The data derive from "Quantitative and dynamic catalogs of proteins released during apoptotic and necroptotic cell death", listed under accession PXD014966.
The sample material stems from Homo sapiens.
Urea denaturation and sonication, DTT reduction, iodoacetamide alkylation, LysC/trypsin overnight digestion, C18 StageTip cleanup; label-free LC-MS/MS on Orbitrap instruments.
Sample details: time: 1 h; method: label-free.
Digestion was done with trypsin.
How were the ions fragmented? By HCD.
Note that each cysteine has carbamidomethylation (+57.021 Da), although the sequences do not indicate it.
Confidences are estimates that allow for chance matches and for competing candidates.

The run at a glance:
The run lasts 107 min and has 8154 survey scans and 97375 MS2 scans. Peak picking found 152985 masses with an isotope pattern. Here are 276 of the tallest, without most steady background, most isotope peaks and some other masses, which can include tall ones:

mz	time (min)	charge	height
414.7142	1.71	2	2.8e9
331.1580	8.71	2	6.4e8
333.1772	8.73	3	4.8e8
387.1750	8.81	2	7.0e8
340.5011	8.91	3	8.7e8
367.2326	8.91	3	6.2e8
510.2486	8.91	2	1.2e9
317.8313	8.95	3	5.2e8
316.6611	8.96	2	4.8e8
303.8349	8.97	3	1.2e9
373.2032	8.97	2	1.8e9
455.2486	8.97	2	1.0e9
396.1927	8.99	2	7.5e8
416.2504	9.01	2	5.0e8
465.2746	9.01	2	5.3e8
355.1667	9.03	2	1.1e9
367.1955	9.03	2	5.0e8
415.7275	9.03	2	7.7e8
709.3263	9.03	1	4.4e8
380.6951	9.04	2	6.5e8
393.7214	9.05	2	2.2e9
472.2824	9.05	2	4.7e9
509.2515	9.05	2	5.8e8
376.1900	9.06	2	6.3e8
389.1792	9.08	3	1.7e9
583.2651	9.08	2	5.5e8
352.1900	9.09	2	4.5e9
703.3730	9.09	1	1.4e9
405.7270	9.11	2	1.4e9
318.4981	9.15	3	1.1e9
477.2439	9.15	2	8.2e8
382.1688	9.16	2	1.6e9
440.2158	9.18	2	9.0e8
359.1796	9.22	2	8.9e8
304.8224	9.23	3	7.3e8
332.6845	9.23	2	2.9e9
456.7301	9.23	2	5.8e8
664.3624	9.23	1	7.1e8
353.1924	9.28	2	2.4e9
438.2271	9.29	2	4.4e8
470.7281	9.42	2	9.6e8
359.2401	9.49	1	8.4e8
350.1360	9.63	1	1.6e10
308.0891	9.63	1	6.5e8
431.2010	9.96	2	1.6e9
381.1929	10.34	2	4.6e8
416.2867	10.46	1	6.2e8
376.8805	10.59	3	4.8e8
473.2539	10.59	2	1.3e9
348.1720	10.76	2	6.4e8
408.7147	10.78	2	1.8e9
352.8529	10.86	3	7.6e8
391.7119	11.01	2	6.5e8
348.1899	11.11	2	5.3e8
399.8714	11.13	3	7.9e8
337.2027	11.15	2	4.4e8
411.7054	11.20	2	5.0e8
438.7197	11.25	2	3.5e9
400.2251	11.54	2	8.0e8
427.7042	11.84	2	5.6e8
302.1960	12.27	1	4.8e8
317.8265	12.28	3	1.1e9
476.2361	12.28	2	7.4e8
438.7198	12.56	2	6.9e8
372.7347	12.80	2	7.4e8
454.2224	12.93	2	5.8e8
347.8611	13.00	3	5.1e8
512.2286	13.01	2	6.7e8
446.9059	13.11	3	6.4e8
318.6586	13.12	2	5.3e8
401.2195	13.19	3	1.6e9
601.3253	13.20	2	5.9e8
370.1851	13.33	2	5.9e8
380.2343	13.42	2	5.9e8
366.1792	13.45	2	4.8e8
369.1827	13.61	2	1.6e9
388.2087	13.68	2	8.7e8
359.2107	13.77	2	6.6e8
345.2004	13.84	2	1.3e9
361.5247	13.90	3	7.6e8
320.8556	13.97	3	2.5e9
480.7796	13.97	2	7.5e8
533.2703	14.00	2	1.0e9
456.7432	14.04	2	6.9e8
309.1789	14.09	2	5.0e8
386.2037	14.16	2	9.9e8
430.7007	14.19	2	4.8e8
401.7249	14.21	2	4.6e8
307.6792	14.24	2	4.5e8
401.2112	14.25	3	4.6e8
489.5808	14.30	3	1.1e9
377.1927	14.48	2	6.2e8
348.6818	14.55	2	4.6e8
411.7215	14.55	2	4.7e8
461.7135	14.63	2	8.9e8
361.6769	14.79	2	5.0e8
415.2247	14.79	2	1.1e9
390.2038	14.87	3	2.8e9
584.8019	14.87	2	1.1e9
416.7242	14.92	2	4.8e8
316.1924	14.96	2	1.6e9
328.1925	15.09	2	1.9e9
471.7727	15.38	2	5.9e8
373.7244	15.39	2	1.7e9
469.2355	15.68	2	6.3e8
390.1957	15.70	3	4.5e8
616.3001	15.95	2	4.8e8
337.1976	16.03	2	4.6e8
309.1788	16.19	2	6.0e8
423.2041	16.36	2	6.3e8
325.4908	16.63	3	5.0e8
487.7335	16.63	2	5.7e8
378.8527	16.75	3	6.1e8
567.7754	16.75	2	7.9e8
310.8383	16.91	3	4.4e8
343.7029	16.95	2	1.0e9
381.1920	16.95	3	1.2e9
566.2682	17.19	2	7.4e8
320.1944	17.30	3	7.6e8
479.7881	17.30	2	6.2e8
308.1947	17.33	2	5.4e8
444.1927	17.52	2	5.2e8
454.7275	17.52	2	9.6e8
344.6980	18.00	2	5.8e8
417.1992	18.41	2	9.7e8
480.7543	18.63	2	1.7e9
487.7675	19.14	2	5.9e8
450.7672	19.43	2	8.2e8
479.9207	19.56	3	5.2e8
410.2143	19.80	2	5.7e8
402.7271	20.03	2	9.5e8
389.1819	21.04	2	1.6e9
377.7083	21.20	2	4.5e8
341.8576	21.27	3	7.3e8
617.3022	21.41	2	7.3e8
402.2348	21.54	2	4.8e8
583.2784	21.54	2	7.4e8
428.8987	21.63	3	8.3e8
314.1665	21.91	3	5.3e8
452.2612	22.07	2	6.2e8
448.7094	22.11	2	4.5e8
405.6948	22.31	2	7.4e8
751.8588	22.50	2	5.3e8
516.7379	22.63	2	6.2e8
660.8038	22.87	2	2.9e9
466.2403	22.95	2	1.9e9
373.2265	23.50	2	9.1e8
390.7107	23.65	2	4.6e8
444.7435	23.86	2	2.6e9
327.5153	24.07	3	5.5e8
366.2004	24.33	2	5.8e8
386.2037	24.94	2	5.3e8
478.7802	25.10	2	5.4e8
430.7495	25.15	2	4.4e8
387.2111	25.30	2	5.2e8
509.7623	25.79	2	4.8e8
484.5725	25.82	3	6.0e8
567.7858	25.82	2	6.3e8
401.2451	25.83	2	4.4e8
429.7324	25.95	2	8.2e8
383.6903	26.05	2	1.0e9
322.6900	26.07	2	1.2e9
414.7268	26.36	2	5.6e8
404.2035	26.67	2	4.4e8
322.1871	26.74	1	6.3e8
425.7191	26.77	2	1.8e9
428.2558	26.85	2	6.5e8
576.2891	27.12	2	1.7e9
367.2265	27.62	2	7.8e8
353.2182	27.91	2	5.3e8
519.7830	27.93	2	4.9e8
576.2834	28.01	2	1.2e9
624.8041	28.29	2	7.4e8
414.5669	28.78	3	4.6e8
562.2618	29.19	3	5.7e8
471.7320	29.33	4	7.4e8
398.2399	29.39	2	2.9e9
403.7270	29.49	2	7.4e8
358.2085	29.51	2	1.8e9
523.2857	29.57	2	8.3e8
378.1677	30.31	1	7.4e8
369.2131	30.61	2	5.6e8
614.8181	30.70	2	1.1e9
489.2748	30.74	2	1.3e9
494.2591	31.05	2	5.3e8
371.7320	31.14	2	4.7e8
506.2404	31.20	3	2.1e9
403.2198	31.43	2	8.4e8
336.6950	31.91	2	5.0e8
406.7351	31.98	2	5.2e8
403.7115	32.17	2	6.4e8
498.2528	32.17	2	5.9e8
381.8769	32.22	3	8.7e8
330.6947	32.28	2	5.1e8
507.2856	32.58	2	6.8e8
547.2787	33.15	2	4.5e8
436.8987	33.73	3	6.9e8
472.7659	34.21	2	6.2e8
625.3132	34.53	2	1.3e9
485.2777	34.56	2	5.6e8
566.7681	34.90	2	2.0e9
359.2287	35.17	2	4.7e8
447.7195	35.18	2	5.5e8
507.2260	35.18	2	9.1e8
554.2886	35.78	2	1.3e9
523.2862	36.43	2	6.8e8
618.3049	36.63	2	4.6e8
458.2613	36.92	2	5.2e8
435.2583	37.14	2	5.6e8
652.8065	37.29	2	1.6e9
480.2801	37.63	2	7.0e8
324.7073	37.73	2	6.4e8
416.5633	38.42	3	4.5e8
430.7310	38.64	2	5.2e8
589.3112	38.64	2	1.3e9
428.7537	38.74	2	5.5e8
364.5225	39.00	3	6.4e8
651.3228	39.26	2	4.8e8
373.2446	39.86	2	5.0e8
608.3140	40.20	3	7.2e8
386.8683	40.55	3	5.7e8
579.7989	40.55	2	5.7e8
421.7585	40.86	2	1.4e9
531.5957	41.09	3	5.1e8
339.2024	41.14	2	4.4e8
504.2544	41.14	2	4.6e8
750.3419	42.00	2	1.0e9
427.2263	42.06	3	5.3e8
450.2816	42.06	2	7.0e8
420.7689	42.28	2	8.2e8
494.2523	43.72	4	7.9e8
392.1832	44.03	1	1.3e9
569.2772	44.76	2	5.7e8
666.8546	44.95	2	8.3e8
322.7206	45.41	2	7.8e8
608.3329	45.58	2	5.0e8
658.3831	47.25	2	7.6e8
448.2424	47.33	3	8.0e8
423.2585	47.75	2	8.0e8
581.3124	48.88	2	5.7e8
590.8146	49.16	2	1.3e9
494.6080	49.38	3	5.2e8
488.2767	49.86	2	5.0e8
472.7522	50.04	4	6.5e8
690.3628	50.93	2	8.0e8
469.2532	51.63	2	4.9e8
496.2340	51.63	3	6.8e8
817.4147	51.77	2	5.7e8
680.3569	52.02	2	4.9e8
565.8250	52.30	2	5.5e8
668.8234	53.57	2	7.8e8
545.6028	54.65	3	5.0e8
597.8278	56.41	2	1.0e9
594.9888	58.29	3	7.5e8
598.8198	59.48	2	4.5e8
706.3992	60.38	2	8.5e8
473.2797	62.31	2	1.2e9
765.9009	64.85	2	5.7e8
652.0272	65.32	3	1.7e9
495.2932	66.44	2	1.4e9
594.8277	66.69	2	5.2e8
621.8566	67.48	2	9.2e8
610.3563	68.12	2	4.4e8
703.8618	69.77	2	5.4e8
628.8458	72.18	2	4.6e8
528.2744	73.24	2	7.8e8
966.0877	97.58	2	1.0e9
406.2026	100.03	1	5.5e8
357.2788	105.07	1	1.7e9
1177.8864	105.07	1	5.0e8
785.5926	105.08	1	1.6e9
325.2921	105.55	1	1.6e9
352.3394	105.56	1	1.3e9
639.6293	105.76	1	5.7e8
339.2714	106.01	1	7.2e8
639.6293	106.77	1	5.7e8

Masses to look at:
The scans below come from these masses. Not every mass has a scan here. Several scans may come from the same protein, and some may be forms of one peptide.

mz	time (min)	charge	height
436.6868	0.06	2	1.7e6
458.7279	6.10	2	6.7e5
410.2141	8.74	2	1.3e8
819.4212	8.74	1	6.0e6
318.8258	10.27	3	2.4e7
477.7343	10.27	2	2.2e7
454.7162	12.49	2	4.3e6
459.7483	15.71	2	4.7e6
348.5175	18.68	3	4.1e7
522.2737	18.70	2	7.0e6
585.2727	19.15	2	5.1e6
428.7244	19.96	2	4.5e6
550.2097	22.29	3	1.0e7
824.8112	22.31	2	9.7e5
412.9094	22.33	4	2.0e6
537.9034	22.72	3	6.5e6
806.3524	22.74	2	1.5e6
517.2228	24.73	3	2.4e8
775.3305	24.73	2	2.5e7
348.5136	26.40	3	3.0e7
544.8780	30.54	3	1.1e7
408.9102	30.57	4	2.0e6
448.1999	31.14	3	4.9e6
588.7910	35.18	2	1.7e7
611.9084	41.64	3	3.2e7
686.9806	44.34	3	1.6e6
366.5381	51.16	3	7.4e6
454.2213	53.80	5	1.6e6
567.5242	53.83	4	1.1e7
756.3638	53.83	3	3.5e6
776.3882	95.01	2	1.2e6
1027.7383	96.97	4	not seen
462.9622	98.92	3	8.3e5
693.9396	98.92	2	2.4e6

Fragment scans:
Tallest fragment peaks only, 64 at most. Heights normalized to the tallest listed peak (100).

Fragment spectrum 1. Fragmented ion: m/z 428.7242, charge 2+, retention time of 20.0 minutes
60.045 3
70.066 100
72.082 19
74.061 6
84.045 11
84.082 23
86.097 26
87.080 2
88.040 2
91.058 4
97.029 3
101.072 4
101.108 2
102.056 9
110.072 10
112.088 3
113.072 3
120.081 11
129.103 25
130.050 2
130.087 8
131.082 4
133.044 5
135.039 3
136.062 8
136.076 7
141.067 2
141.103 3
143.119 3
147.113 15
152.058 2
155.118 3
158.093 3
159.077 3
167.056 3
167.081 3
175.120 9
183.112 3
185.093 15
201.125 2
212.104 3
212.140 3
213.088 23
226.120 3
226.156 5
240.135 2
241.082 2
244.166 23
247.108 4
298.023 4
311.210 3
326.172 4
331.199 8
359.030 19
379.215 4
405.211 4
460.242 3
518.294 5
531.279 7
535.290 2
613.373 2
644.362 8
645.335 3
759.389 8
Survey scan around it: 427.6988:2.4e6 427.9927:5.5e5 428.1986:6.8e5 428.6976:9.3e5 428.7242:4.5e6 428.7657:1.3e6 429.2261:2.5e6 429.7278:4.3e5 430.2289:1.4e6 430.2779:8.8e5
Interpretation: PDLAESPK - 90%
Fragment matches:
147.113 y1
244.166 y2
331.199 y3
460.242 y4
531.279 y5
644.362 y6
759.389 y7
213.088 b2
326.172 b3
129.103 y1-H2O
130.087 y1-NH3
226.156 y2-H2O
185.093 a2
60.045 imm(S)
70.066 imm(P)
84.045 imm(E-H2O)
84.082 imm(K-NH3)
86.097 imm(L/I)
88.040 imm(D)
101.108 imm(K)
102.056 imm(E)

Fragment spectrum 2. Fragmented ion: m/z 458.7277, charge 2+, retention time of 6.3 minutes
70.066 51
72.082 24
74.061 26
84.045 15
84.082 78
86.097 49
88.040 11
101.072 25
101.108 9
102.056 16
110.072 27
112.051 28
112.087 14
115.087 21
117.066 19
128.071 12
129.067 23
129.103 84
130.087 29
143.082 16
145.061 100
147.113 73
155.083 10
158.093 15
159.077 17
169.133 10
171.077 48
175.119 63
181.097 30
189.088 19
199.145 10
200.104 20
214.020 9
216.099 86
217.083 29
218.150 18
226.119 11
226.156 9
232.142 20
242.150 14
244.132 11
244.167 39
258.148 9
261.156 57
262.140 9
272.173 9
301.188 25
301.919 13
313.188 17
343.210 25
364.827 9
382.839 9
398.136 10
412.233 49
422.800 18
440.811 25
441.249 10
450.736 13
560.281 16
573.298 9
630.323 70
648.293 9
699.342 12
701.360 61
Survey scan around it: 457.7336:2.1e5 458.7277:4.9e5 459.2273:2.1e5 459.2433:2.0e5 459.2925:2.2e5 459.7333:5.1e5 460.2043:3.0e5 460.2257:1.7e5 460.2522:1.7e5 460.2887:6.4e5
Interpretation: SGAAGNSAGPK - 99%
Protein: Protein NDRG1 (NDRG1, Q92597)
Fragment matches:
147.113 y1
244.167 y2
301.188 y3
573.298 y6
630.323 y7
701.360 y8
145.061 b2
216.099 b3
129.103 y1-H2O
130.087 y1-NH3
226.156 y2-H2O
441.249 y5-H2O
117.066 a2
200.104 internal GAA
226.119 internal AGP
70.066 imm(P)
84.082 imm(K-NH3)
101.108 imm(K)

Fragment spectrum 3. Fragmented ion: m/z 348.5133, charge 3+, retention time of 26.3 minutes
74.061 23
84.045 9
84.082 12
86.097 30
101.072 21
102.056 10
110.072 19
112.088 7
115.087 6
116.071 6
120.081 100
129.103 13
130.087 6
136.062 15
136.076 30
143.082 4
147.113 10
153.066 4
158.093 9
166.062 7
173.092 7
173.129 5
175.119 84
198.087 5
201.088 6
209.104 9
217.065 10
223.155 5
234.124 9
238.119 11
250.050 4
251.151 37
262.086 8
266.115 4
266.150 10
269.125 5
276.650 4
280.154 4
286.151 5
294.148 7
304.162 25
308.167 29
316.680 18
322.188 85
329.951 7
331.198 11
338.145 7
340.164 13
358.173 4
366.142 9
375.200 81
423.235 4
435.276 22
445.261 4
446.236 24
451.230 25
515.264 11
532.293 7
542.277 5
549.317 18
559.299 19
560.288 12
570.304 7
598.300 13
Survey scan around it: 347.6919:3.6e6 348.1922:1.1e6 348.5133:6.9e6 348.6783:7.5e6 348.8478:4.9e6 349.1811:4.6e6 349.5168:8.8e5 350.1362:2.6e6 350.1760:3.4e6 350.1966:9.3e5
Interpretation: LHAEFAAER - 99%
Protein: dCTP pyrophosphatase 1 (DCTPP1, Q9H773)
Fragment matches:
175.119 y1
304.162 y2
375.200 y3
446.236 y4
251.151 b2
322.188 b3
451.230 b4
598.300 b5
158.093 y1-NH3
286.151 y2-H2O
358.173 y3-NH3
223.155 a2
423.235 a4
570.304 a5
115.087 internal AA-CO
143.082 internal AA
173.092 internal AE-CO
201.088 internal AE
209.104 internal HA
338.145 internal HAE
84.045 imm(E-H2O)
86.097 imm(L/I)
102.056 imm(E)
110.072 imm(H)
112.088 imm(R-NH3)
120.081 imm(F)

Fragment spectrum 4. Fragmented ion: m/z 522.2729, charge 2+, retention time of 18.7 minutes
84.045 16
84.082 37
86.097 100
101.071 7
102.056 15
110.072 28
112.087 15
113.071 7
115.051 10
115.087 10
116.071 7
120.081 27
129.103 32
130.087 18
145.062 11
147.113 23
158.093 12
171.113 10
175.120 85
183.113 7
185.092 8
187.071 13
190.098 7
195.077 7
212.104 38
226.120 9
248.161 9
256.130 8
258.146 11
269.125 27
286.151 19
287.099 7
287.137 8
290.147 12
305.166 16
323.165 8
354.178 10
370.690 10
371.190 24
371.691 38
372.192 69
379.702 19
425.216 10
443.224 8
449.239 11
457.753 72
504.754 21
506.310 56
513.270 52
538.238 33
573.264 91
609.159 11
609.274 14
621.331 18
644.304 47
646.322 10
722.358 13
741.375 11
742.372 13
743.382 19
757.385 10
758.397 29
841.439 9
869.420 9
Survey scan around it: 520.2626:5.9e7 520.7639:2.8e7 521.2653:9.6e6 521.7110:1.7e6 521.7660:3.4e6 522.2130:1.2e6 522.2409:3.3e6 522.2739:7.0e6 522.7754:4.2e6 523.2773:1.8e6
Interpretation: ERHDAIFR - 99%
Protein: Eukaryotic translation initiation factor 4 gamma 2 (EIF4G2, P78344)
Fragment matches:
175.120 y1
506.310 y4
621.331 y5
758.397 y6
379.702 y6++
457.753 y7++
286.151 b2
538.238 b4
609.274 b5
722.358 b6
869.420 b7
158.093 y1-NH3
305.166 y2-NH3
741.375 y6-NH3
371.190 y6-NH3++
449.239 y7-NH3++
269.125 b2-NH3
102.056 a1
841.439 a7
513.270 precursor-H2O++
187.071 internal DA
84.045 imm(E-H2O)
86.097 imm(L/I)
110.072 imm(H)
112.087 imm(R-NH3)
120.081 imm(F)

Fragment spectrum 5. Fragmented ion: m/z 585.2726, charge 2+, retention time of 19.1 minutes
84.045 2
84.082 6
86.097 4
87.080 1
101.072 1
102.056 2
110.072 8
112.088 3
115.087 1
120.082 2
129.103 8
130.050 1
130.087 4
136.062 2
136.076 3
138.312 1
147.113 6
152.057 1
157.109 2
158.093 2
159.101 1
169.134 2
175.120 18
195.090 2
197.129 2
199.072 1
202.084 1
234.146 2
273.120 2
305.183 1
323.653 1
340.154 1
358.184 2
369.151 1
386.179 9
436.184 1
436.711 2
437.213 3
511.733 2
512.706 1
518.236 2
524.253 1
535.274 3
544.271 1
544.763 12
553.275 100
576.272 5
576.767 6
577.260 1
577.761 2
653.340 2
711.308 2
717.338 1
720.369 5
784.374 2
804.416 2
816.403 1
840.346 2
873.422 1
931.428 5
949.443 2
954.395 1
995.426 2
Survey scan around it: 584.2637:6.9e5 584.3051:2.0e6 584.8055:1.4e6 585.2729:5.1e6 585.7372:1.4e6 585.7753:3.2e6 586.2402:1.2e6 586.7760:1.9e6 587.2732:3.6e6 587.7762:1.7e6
Interpretation: RGGDLM[Oxidation]AYDR - 60%
Protein: Heterogeneous nuclear ribonucleoprotein K (HNRNPK, P61978), if the peptide is right
Fragment matches:
175.120 y1
524.253 y4
784.374 y6
386.179 b4
323.653 b6++
717.338 b7
995.426 b9
157.109 y1-H2O
158.093 y1-NH3
273.120 y2-NH3
436.184 y3-NH3
720.369 y6-CH4SO
949.443 y9-CH4SO
369.151 b4-NH3
653.340 b7-CH4SO
816.403 b8-CH4SO
931.428 b9-CH4SO
358.184 a4
553.275 precursor-CH4SO++
576.272 precursor-H2O++
576.767 precursor-NH3++
86.097 imm(L/I)
112.088 imm(R-NH3)
136.076 imm(Y)

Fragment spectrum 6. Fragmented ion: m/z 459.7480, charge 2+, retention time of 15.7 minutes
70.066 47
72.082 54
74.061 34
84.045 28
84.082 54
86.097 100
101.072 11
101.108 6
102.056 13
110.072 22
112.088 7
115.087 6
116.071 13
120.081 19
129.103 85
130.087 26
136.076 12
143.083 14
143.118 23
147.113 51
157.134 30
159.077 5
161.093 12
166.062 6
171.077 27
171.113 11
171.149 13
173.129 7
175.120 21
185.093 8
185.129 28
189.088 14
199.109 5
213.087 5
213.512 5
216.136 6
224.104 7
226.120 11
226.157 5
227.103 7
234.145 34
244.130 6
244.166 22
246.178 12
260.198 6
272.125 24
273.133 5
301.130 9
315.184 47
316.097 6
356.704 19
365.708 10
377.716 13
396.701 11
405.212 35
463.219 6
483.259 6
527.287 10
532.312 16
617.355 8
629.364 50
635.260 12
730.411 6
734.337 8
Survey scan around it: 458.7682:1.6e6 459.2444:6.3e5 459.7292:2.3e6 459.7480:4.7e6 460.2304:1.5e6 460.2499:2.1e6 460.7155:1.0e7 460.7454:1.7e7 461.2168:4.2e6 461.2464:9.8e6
Interpretation: STTPGGTGIK - 99%
Protein: Anillin (ANLN, Q9NQW6)
Fragment matches:
147.113 y1
260.198 y2
532.312 y6
629.364 y7
315.184 y7++
730.411 y8
365.708 y8++
189.088 b2
129.103 y1-H2O
130.087 y1-NH3
356.704 y8-H2O++
171.077 b2-H2O
272.125 b3-H2O
161.093 a2
483.259 internal PGGTGI
70.066 imm(P)
74.061 imm(T)
84.082 imm(K-NH3)
86.097 imm(L/I)
101.108 imm(K)

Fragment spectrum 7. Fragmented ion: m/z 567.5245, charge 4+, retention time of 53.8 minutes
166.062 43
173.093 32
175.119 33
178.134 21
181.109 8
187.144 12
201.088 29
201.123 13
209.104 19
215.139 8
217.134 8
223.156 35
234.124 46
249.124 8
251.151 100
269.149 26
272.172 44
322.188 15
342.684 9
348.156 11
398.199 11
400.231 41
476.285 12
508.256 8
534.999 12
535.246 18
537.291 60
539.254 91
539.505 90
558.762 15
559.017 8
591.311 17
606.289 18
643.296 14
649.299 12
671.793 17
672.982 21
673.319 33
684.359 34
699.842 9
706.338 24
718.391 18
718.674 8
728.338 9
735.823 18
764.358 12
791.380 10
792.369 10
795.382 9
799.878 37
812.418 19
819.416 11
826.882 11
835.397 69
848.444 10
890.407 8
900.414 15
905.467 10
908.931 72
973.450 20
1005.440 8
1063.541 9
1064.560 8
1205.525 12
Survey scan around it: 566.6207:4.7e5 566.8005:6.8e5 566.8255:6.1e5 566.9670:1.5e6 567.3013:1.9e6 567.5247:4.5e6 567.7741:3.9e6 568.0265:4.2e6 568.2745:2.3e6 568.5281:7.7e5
Against scan 3, this peptide measures about 1223.55 Da heavier. Shared peaks include that scan's b2, b3 and y1.
Interpretation: LHAEFAAERDWEQFHQPR - 99%
Protein: dCTP pyrophosphatase 1 (DCTPP1, Q9H773)
Fragment matches:
175.119 y1
272.172 y2
400.231 y3
537.291 y4
269.149 y4++
684.359 y5
342.684 y5++
812.418 y6
699.842 y10++
764.358 y11++
799.878 y12++
835.397 y13++
908.931 y14++
606.289 y14+++
973.450 y15++
649.299 y15+++
672.982 y16+++
718.674 y17+++
539.254 y17++++
251.151 b2
322.188 b3
728.338 b12++
792.369 b13++
398.199 y6-NH3++
826.882 y13-NH3++
900.414 y14-NH3++
223.156 a2
173.093 internal AE-CO
181.109 internal HA-CO
201.088 internal AE
209.104 internal HA
348.156 internal AEF
539.505 y17++++ iso1
673.319 y16+++ iso1

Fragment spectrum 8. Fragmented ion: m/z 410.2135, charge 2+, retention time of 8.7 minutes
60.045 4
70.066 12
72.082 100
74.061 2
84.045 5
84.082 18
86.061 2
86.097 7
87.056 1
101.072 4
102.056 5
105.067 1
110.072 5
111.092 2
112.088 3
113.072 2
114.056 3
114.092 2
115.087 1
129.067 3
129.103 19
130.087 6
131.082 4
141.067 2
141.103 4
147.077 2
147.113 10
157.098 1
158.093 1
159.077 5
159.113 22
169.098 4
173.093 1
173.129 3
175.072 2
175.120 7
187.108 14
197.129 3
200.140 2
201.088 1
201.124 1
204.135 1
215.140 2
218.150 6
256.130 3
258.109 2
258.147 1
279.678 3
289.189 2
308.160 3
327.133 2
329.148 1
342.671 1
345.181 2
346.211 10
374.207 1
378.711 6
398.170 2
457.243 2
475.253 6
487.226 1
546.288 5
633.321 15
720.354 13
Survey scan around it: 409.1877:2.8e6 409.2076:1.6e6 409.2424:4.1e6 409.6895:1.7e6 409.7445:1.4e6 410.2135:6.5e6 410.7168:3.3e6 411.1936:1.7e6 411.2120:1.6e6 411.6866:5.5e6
Interpretation: VSSAEGAAK - 99%
Protein: Non-histone chromosomal protein HMG-14 (HMGN1, P05114)
Fragment matches:
147.113 y1
218.150 y2
289.189 y3
346.211 y4
475.253 y5
546.288 y6
633.321 y7
720.354 y8
187.108 b2
345.181 b4
129.103 y1-H2O
130.087 y1-NH3
200.140 y2-H2O
201.124 y2-NH3
457.243 y5-H2O
308.160 y7-H2O++
169.098 b2-H2O
256.130 b3-H2O
159.113 a2
101.072 internal GA-CO
129.067 internal GA
131.082 internal SA-CO
141.067 internal SA-H2O
147.077 internal SS-CO
159.077 internal SA
173.093 internal AE-CO
175.072 internal SS
201.088 internal AE
258.109 internal AEG
329.148 internal AEGA
60.045 imm(S)
72.082 imm(V)
84.045 imm(E-H2O)
84.082 imm(K-NH3)
102.056 imm(E)

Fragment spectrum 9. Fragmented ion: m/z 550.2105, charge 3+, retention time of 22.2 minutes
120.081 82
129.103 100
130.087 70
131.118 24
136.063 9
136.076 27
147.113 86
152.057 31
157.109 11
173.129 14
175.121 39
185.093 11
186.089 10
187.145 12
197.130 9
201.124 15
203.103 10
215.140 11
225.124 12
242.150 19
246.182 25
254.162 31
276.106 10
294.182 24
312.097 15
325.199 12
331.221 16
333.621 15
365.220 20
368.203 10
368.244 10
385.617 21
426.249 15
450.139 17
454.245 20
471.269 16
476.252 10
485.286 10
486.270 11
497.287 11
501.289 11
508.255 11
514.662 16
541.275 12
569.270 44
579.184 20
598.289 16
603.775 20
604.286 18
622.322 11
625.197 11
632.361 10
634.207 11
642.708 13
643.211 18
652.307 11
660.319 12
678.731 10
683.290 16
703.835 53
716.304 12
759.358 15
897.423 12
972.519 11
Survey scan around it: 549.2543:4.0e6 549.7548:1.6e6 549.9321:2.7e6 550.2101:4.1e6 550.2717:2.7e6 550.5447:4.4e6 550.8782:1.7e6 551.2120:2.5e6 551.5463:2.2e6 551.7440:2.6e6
Interpretation: RPAEDM[Oxidation]EEEQAFK and an iron(III) ion in place of three protons (+52.911 Da), position not fixed by the fragments - 90%
Protein: Heterogeneous nuclear ribonucleoprotein K (HNRNPK, P61978)
Fragment matches:
147.113 y1
294.182 y2
365.220 y3
622.322 y5
254.162 b2
325.199 b3
454.245 b4
569.270 b5
716.304 b6
642.708 b10++
129.103 y1-H2O
130.087 y1-NH3
476.252 y4-NH3
652.307 b6-CH4SO
426.249 a4
541.275 a5
120.081 imm(F)
643.211 b10++ iso1

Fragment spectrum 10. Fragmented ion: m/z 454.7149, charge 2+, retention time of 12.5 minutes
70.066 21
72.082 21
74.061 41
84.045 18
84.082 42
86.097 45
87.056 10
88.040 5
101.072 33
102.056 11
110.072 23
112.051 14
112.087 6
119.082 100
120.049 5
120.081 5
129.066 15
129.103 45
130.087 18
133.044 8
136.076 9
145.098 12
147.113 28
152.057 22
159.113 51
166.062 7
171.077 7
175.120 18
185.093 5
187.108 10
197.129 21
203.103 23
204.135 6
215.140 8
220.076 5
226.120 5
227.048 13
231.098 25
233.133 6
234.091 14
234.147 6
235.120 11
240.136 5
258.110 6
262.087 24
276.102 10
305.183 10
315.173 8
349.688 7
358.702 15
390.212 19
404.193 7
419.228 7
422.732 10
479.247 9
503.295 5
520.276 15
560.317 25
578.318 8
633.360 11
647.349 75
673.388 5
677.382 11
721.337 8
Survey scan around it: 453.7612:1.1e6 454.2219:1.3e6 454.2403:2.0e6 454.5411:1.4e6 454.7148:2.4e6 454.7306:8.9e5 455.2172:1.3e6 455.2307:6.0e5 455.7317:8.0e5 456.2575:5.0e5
Interpretation: TCSGLTNR - 99%
Protein: Protein disulfide isomerase CRELD2 (CRELD2, Q6UXH1)
Fragment matches:
175.120 y1
390.212 y3
503.295 y4
560.317 y5
647.349 y6
404.193 y7++
262.087 b2
315.173 y6-H2O++
74.061 a1
234.091 a2
86.097 imm(L/I)
87.056 imm(N)
112.087 imm(R-NH3)
133.044 imm(C(cam))

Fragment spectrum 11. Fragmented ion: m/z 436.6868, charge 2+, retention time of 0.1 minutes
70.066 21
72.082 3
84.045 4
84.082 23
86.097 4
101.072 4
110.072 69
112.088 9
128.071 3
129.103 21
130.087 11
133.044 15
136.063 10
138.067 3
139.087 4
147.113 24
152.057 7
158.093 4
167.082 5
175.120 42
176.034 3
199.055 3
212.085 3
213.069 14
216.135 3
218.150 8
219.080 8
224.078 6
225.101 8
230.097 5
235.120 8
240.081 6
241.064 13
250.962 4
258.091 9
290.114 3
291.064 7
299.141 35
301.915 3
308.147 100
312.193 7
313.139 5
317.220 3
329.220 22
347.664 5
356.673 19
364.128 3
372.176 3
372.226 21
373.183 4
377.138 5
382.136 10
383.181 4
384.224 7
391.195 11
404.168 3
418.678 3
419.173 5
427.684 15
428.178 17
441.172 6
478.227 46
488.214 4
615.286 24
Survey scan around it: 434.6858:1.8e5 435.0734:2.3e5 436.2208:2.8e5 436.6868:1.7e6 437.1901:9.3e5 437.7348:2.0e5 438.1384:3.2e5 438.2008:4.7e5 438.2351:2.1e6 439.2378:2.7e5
Interpretation: CPHSTDR - 98%
Protein: Heterogeneous nuclear ribonucleoprotein K (HNRNPK, P61978)
Fragment matches:
175.120 y1
391.195 y3
478.227 y4
615.286 y5
308.147 y5++
356.673 y6++
258.091 b2
158.093 y1-NH3
373.183 y3-H2O
299.141 y5-H2O++
347.664 y6-H2O++
240.081 b2-H2O
377.138 b3-H2O
133.044 a1
230.097 a2
427.684 precursor-H2O++
428.178 precursor-NH3++
225.101 internal HS
235.120 internal PH
441.172 internal HSTD
70.066 imm(P)
110.072 imm(H)
112.088 imm(R-NH3)

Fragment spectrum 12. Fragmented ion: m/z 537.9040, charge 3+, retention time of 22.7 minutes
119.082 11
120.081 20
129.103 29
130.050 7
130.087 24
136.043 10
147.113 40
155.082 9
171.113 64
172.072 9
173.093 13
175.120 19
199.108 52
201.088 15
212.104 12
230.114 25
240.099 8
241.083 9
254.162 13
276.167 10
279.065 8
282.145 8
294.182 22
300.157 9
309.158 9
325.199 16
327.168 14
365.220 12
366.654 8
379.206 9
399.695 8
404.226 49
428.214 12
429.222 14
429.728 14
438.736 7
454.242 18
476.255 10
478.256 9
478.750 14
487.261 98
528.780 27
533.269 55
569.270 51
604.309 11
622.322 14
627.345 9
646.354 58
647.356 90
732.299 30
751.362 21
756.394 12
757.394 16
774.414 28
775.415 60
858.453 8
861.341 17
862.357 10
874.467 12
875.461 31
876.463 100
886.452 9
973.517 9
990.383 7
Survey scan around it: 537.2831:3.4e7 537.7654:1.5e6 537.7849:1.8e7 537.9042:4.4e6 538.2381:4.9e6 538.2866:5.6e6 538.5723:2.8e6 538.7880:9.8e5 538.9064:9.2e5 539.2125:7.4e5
Compared with scan 9, this peptide measures about 36.92 Da lighter. The peaks in common include that scan's b2, b3, b4, b5, y1, y2, y3 and y5.
Interpretation: RPAEDM[Dioxidation]EEEQAFK - 90%
Protein: Heterogeneous nuclear ribonucleoprotein K (HNRNPK, P61978)
Fragment matches:
147.113 y1
294.182 y2
365.220 y3
622.322 y5
751.362 y6
254.162 b2
325.199 b3
454.242 b4
569.270 b5
732.299 b6
366.654 b6++
861.341 b7
990.383 b8
129.103 y1-H2O
130.087 y1-NH3
476.255 y4-NH3
604.309 y5-H2O
120.081 imm(F)

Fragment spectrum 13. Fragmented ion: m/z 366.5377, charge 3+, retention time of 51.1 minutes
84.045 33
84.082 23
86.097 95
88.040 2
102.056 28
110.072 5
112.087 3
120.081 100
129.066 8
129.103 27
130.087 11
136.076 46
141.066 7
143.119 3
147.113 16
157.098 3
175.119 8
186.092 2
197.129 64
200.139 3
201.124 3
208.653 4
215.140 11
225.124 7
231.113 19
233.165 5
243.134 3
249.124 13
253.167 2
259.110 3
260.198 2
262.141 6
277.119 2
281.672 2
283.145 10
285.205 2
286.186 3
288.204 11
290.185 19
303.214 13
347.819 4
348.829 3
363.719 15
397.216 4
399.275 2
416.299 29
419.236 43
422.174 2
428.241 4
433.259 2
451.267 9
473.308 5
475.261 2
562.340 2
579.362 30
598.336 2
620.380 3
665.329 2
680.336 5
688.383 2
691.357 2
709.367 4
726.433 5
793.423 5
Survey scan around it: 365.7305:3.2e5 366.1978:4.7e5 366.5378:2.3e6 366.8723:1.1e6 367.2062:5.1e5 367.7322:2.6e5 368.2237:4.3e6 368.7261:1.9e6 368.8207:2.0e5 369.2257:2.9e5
Interpretation: ELEFYLRK - 99%
Protein: Small ribosomal subunit protein eS8 (RPS8, P62241)
Fragment matches:
147.113 y1
303.214 y2
416.299 y3
208.653 y3++
579.362 y4
290.185 y4++
726.433 y5
363.719 y5++
428.241 y6++
243.134 b2
129.103 y1-H2O
130.087 y1-NH3
285.205 y2-H2O
286.186 y2-NH3
399.275 y3-NH3
200.139 y3-NH3++
562.340 y4-NH3
281.672 y4-NH3++
419.236 y6-H2O++
225.124 b2-H2O
102.056 a1
215.140 a2
249.124 internal EF-CO
259.110 internal EF-H2O
277.119 internal EF
433.259 internal YLR
84.045 imm(E-H2O)
84.082 imm(K-NH3)
86.097 imm(L/I)
112.087 imm(R-NH3)
120.081 imm(F)
136.076 imm(Y)

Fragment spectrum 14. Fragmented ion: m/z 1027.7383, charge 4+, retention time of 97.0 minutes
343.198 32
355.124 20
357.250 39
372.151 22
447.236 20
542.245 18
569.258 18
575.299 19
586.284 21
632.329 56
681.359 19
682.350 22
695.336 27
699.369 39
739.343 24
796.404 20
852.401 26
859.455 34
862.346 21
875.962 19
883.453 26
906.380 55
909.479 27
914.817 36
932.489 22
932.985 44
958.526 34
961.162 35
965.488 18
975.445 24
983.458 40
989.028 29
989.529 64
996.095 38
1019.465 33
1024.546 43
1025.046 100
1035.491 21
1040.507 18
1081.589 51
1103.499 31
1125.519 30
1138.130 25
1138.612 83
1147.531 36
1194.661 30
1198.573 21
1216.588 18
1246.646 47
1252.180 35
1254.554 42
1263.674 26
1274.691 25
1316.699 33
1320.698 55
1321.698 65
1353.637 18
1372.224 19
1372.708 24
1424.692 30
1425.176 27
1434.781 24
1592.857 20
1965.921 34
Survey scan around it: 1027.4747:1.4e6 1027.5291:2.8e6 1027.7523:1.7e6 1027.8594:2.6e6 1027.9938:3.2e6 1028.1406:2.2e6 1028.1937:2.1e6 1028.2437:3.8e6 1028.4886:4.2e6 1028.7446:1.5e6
Interpretation: IIPTLEEGLQLPSPTATSQLPLESDAVECLNYQHYK + an iron(III) ion in place of three protons (+52.911 Da) (site open) - 40%
Protein: Heterogeneous nuclear ribonucleoprotein K (HNRNPK, P61978), if the peptide is right
Fragment matches:
447.236 y3
575.299 y4
852.401 y6
965.488 y7
1125.519 y8
1254.554 y9
1353.637 y10
1965.921 y16
983.458 y16++
1424.692 y25++
906.380 b8
1019.465 b9
1147.531 b10

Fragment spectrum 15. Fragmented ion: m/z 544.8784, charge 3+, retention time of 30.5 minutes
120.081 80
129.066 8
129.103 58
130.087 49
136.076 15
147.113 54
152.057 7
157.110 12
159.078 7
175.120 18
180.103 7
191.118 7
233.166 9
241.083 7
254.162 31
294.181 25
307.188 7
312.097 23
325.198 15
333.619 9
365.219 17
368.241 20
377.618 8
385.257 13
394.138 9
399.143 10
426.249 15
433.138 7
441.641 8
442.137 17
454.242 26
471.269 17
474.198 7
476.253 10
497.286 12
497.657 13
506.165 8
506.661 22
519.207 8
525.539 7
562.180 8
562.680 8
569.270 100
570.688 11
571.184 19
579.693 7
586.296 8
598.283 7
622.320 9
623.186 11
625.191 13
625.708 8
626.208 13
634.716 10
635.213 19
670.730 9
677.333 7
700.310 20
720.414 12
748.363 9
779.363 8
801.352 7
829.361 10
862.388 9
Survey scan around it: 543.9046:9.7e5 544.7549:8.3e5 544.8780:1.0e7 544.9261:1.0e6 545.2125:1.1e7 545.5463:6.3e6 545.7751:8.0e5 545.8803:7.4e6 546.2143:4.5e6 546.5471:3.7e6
Relative to scan 9, the neutral mass is about 16.00 Da lighter. Shared peaks include scan 9's b2, b3, b4, b5, y1, y2, y3 and y5. Moved by the same mass: that scan's b6 to 700.310.
Interpretation: RPAEDMEEEQAFK plus an iron(III) ion in place of three protons (+52.911 Da), site not determined - 90%
Protein: Heterogeneous nuclear ribonucleoprotein K (HNRNPK, P61978)
Fragment matches:
147.113 y1
294.181 y2
365.219 y3
622.320 y5
254.162 b2
325.198 b3
454.242 b4
569.270 b5
700.310 b6
129.103 y1-H2O
130.087 y1-NH3
476.253 y4-NH3
307.188 b3-H2O
625.708 b10-H2O++
426.249 a4
120.081 imm(F)

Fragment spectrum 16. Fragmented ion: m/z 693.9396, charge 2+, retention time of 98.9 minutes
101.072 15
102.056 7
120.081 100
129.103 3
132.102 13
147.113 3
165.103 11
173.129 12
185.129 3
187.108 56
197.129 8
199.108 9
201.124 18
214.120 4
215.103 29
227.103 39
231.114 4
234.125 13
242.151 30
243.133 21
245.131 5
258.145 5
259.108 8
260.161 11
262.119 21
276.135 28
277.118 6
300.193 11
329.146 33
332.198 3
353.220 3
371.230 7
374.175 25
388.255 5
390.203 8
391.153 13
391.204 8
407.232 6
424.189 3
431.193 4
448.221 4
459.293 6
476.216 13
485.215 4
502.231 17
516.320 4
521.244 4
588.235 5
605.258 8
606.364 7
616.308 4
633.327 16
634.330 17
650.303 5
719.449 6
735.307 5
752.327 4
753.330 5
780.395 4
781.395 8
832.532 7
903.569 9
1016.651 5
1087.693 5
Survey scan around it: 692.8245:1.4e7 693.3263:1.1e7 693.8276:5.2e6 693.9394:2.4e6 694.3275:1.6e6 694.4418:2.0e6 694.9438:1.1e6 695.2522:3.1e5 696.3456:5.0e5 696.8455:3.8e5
Interpretation: SLVALALIFAIQK - 99%
Protein: Structural maintenance of chromosomes protein 3 (SMC3, Q9UQE7)
Fragment matches:
147.113 y1
388.255 y3
459.293 y4
606.364 y5
719.449 y6
832.532 y7
903.569 y8
1016.651 y9
1087.693 y10
201.124 b2
300.193 b3
371.230 b4
129.103 y1-H2O
258.145 y2-NH3
353.220 b4-H2O
173.129 a2
332.198 internal IFA
101.072 imm(Q)
120.081 imm(F)
Likely interfering peptide: DVNFEFPEFQL (2+), giving y1 132.102, b2 215.103, y2 260.161, b3 329.146, y3 407.232, b4 476.216, b5 605.258, y5 633.327, b6 752.327, y6 780.395

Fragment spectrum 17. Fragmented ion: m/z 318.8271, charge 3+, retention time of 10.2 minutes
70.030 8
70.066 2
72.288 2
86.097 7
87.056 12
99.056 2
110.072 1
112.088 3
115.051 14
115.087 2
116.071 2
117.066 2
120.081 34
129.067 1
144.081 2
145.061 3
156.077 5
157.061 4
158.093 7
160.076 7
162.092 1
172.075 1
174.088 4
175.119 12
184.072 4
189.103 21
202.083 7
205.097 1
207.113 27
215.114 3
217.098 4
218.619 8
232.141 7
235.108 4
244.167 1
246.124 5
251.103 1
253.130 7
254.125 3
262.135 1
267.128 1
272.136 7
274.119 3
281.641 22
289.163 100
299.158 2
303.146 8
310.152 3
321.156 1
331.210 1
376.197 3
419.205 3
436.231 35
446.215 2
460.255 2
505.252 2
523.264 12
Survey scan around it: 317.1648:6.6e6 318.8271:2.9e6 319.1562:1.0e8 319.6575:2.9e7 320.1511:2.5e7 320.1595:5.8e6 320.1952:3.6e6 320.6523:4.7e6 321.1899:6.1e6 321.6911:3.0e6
Interpretation: NSLDSFGGR isolated at M+2 - 90%
Protein: DBIRD complex subunit ZNF326 (ZNF326, Q5BKZ1)
Fragment matches:
175.119 y1
232.141 y2
289.163 y3
436.231 y4
218.619 y4++
523.264 y5
262.135 y5++
202.083 b2
158.093 y1-NH3
215.114 y2-NH3
272.136 y3-NH3
419.205 y4-NH3
505.252 y5-H2O
253.130 y5-H2O++
184.072 b2-H2O
87.056 a1
174.088 a2
115.051 internal GG
205.097 internal FG
207.113 internal SF-CO
217.098 internal SF-H2O
235.108 internal SF
86.097 imm(L/I)
112.088 imm(R-NH3)
120.081 imm(F)

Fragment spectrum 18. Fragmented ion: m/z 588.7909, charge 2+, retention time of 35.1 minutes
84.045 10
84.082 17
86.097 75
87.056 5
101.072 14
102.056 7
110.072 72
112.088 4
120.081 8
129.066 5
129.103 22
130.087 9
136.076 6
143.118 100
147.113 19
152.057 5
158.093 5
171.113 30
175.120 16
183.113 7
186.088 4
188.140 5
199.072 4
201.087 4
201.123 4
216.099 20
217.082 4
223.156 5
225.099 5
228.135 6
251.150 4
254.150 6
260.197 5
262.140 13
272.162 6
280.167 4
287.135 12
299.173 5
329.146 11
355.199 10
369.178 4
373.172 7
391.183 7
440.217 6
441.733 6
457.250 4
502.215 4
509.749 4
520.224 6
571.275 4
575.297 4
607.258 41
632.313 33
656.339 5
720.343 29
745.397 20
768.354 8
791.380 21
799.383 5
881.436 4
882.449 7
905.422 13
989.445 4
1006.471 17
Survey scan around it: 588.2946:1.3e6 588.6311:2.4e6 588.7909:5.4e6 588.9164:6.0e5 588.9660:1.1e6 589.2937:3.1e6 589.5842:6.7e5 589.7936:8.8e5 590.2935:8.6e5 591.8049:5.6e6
Interpretation: GITNALSEEDK - 99%
Protein: Bifunctional glutamate/proline--tRNA ligase (EPRS1, P07814)
Fragment matches:
147.113 y1
262.140 y2
391.183 y3
520.224 y4
607.258 y5
720.343 y6
791.380 y7
905.422 y8
1006.471 y9
171.113 b2
272.162 b3
129.103 y1-H2O
130.087 y1-NH3
373.172 y3-H2O
502.215 y4-H2O
989.445 y9-NH3
254.150 b3-H2O
369.178 b4-NH3
440.217 b5-NH3
143.118 a2
158.093 internal NA-CO
183.113 internal LS-H2O
186.088 internal NA
199.072 internal SE-H2O
201.123 internal LS
216.099 internal TN
217.082 internal SE
287.135 internal TNA
299.173 internal NAL
84.045 imm(E-H2O)
84.082 imm(K-NH3)
86.097 imm(L/I)
87.056 imm(N)
102.056 imm(E)

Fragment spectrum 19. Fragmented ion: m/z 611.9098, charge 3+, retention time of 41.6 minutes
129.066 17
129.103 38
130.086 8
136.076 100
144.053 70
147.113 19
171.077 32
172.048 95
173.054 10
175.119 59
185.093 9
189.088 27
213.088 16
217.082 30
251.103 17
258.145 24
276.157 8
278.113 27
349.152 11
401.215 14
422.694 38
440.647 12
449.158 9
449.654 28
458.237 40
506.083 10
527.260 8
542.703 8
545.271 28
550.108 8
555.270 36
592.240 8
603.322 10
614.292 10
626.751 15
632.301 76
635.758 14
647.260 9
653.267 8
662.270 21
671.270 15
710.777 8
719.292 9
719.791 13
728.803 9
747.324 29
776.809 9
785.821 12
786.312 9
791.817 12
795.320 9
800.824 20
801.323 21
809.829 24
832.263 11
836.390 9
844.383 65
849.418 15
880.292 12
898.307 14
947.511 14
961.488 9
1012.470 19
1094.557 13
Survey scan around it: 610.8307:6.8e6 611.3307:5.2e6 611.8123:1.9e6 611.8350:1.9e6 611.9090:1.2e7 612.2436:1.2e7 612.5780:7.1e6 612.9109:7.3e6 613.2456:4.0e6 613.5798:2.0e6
Interpretation: not identified

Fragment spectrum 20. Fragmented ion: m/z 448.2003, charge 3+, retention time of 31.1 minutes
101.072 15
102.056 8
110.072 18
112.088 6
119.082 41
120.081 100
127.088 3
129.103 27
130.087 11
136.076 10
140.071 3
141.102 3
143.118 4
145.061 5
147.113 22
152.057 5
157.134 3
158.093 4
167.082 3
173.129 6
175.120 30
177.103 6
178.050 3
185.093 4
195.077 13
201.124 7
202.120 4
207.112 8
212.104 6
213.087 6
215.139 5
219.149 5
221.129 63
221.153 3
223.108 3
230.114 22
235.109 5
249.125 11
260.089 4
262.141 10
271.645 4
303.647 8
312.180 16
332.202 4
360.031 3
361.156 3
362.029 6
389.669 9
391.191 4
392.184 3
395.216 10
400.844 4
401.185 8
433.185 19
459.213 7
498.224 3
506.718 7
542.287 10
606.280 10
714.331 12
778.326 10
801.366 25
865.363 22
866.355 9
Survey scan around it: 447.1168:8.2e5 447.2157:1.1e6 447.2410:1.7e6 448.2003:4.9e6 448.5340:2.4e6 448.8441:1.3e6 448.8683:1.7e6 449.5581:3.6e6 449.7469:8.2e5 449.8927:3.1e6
Interpretation: TQTFSGDFM[Oxidation]HR - 99%
Protein: Transmembrane protein 87A (TMEM87A, Q8NBN3)
Fragment matches:
175.120 y1
312.180 y2
459.213 y3
606.280 y4
303.647 y4++
361.156 y5++
778.326 y6
389.669 y6++
865.363 y7
433.185 y7++
506.718 y8++
230.114 b2
158.093 y1-NH3
395.216 y3-CH4SO
542.287 y4-CH4SO
271.645 y4-CH4SO++
714.331 y6-CH4SO
801.366 y7-CH4SO
401.185 y7-CH4SO++
212.104 b2-H2O
213.087 b2-NH3
866.355 b8-H2O
202.120 a2
145.061 internal SG
207.112 internal FS-CO
221.129 internal TF-CO
235.109 internal FS
249.125 internal TF
260.089 internal SGD
101.072 imm(Q)
110.072 imm(H)
112.088 imm(R-NH3)
120.081 imm(F)

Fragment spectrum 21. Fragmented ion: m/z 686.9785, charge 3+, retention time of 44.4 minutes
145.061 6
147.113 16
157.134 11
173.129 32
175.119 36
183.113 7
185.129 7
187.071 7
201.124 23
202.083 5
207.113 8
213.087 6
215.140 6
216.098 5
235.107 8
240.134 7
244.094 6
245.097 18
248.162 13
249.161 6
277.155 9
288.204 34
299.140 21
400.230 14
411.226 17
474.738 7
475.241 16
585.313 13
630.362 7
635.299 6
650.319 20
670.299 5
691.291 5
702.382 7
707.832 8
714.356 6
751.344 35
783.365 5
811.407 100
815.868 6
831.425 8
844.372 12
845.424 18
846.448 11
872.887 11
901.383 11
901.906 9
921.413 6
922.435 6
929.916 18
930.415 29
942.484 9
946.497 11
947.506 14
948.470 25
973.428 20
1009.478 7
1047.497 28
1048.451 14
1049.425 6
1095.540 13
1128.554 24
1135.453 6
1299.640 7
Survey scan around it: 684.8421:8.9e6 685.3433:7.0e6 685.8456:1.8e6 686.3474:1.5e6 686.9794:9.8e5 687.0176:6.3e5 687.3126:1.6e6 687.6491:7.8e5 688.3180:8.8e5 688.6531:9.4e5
Interpretation: LSGGGGESDGFFHPEGQPQR - 99%
Protein: RNA-binding protein 33 (RBM33, Q96EV2)
Fragment matches:
175.119 y1
400.230 y3
585.313 y5
714.356 y6
811.407 y7
948.470 y8
474.738 y8++
1095.540 y9
1299.640 y11
650.319 y11++
707.832 y12++
751.344 y13++
815.868 y14++
844.372 y15++
872.887 y16++
929.916 y18++
973.428 y19++
201.124 b2
921.413 y18-NH3++
183.113 b2-H2O
240.134 b3-H2O
173.129 a2
145.061 internal SG
187.071 internal GE
202.083 internal SGG
244.094 internal GGE
930.415 y18++ iso1

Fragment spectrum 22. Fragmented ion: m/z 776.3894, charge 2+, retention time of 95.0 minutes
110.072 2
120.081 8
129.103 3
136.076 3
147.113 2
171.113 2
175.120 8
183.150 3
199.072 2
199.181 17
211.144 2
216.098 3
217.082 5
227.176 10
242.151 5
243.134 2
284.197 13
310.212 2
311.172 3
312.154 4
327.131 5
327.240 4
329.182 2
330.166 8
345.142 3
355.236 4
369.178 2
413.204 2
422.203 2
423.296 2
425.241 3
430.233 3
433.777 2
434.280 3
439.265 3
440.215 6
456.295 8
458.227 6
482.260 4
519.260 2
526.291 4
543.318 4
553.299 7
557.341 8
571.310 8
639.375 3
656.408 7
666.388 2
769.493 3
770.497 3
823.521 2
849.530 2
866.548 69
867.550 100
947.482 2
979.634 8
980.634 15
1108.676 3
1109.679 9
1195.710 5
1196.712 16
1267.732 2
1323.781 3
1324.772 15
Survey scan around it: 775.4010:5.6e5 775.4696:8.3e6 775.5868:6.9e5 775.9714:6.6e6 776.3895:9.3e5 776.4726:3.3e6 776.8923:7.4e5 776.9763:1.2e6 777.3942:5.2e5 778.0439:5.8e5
Interpretation: TDIFQTVDLWEGK - 55% / TDIQIALPSGCYGR isolated at M+1 - 5%
Different peptides fit this precursor.
Protein: Transgelin-2 (TAGLN2, P37802) (or a close relative), if the peptide is right
Fragment matches, assuming the first:
147.113 y1
519.260 y4
947.482 y8
217.082 b2
330.166 b3
129.103 y1-H2O
199.072 b2-H2O
312.154 b3-H2O
120.081 imm(F)

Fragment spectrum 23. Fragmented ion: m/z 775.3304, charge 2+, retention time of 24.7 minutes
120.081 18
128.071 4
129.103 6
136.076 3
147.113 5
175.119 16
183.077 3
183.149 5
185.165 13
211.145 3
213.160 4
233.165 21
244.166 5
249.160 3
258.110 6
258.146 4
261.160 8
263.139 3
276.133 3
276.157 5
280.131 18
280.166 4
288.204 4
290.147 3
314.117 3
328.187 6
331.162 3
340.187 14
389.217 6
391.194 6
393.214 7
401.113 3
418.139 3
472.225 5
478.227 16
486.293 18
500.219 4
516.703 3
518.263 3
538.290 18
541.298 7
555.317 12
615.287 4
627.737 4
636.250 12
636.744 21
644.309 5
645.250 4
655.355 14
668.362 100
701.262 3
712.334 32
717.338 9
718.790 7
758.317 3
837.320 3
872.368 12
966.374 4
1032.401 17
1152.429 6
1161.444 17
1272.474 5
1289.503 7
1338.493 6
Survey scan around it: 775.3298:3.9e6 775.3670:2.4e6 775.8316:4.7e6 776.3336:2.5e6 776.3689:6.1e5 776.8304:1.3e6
Compared with scan 11, the neutral mass is about 677.29 Da heavier. The peaks in common include scan 11's y1, y3, y4 and y5.
Interpretation: LFQECCPHSTDR - 99%
Protein: Heterogeneous nuclear ribonucleoprotein K (HNRNPK, P61978)
Fragment matches:
175.119 y1
290.147 y2
391.194 y3
478.227 y4
615.287 y5
712.334 y6
872.368 y7
1032.401 y8
516.703 y8++
1161.444 y9
1289.503 y10
645.250 y10++
718.790 y11++
261.160 b2
389.217 b3
518.263 b4
1272.474 y10-NH3
636.250 y10-H2O++
636.744 y10-NH3++
233.165 a2
418.139 internal QEC
120.081 imm(F)

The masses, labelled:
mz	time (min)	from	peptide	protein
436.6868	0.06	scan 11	CPHSTDR	HNRNPK
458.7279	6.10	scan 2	SGAAGNSAGPK	NDRG1
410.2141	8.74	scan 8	VSSAEGAAK	HMGN1
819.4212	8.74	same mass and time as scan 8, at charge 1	VSSAEGAAK	HMGN1
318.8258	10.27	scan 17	NSLDSFGGR isolated at M+2	ZNF326
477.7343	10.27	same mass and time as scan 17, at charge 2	NSLDSFGGR isolated at M+2	ZNF326
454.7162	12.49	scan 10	TCSGLTNR	CRELD2
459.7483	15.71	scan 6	STTPGGTGIK	ANLN
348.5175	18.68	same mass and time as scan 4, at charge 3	ERHDAIFR	EIF4G2
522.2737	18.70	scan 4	ERHDAIFR	EIF4G2
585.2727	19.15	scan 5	RGGDLM[Oxidation]AYDR (uncertain)	HNRNPK, if the peptide is right
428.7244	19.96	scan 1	PDLAESPK	-
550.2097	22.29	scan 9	RPAEDM[Oxidation]EEEQAFK with an iron(III) ion in place of three protons (+52.911 Da); the site is not settled	HNRNPK
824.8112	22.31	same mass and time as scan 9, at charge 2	RPAEDM[Oxidation]EEEQAFK + an iron(III) ion in place of three protons (+52.911 Da) (site open)	HNRNPK
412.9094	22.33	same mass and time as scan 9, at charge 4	RPAEDM[Oxidation]EEEQAFK, carrying an iron(III) ion in place of three protons (+52.911 Da) at an undetermined site	HNRNPK
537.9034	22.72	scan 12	RPAEDM[Dioxidation]EEEQAFK	HNRNPK
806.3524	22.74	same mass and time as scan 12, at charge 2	RPAEDM[Dioxidation]EEEQAFK	HNRNPK
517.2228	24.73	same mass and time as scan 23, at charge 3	LFQECCPHSTDR	HNRNPK
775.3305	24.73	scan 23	LFQECCPHSTDR	HNRNPK
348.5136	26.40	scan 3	LHAEFAAER	DCTPP1
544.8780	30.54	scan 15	RPAEDMEEEQAFK + an iron(III) ion in place of three protons (+52.911 Da) (site open)	HNRNPK
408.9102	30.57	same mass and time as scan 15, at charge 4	RPAEDMEEEQAFK + an iron(III) ion in place of three protons (+52.911 Da) (site open)	HNRNPK
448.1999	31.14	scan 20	TQTFSGDFM[Oxidation]HR	TMEM87A
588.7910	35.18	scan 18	GITNALSEEDK	EPRS1
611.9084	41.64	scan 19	unlabelled	-
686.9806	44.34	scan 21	LSGGGGESDGFFHPEGQPQR	RBM33
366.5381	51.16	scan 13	ELEFYLRK	RPS8
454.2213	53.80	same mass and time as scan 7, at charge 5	LHAEFAAERDWEQFHQPR	DCTPP1
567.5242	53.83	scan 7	LHAEFAAERDWEQFHQPR	DCTPP1
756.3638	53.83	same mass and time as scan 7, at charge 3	LHAEFAAERDWEQFHQPR	DCTPP1
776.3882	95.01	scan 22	TDIFQTVDLWEGK (uncertain)	TAGLN2 (or a close relative), if the peptide is right
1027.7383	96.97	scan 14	IIPTLEEGLQLPSPTATSQLPLESDAVECLNYQHYK + an iron(III) ion in place of three protons (+52.911 Da) (site open) (only a guess)	HNRNPK, if the peptide is right
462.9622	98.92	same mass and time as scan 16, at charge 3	SLVALALIFAIQK	SMC3
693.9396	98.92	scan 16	SLVALALIFAIQK	SMC3

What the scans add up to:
- Scans 3 and 7: 2 peptides of dCTP pyrophosphatase 1 (DCTPP1, Q9H773). These scans cover residues 37-54 of its 170 residues.
- Scans 9, 11, 12, 15 and 23: 3 peptides of Heterogeneous nuclear ribonucleoprotein K (HNRNPK, P61978). These scans cover residues 22-34 and 180-191 of its 463 residues. Scans 5 and 14 may belong here too.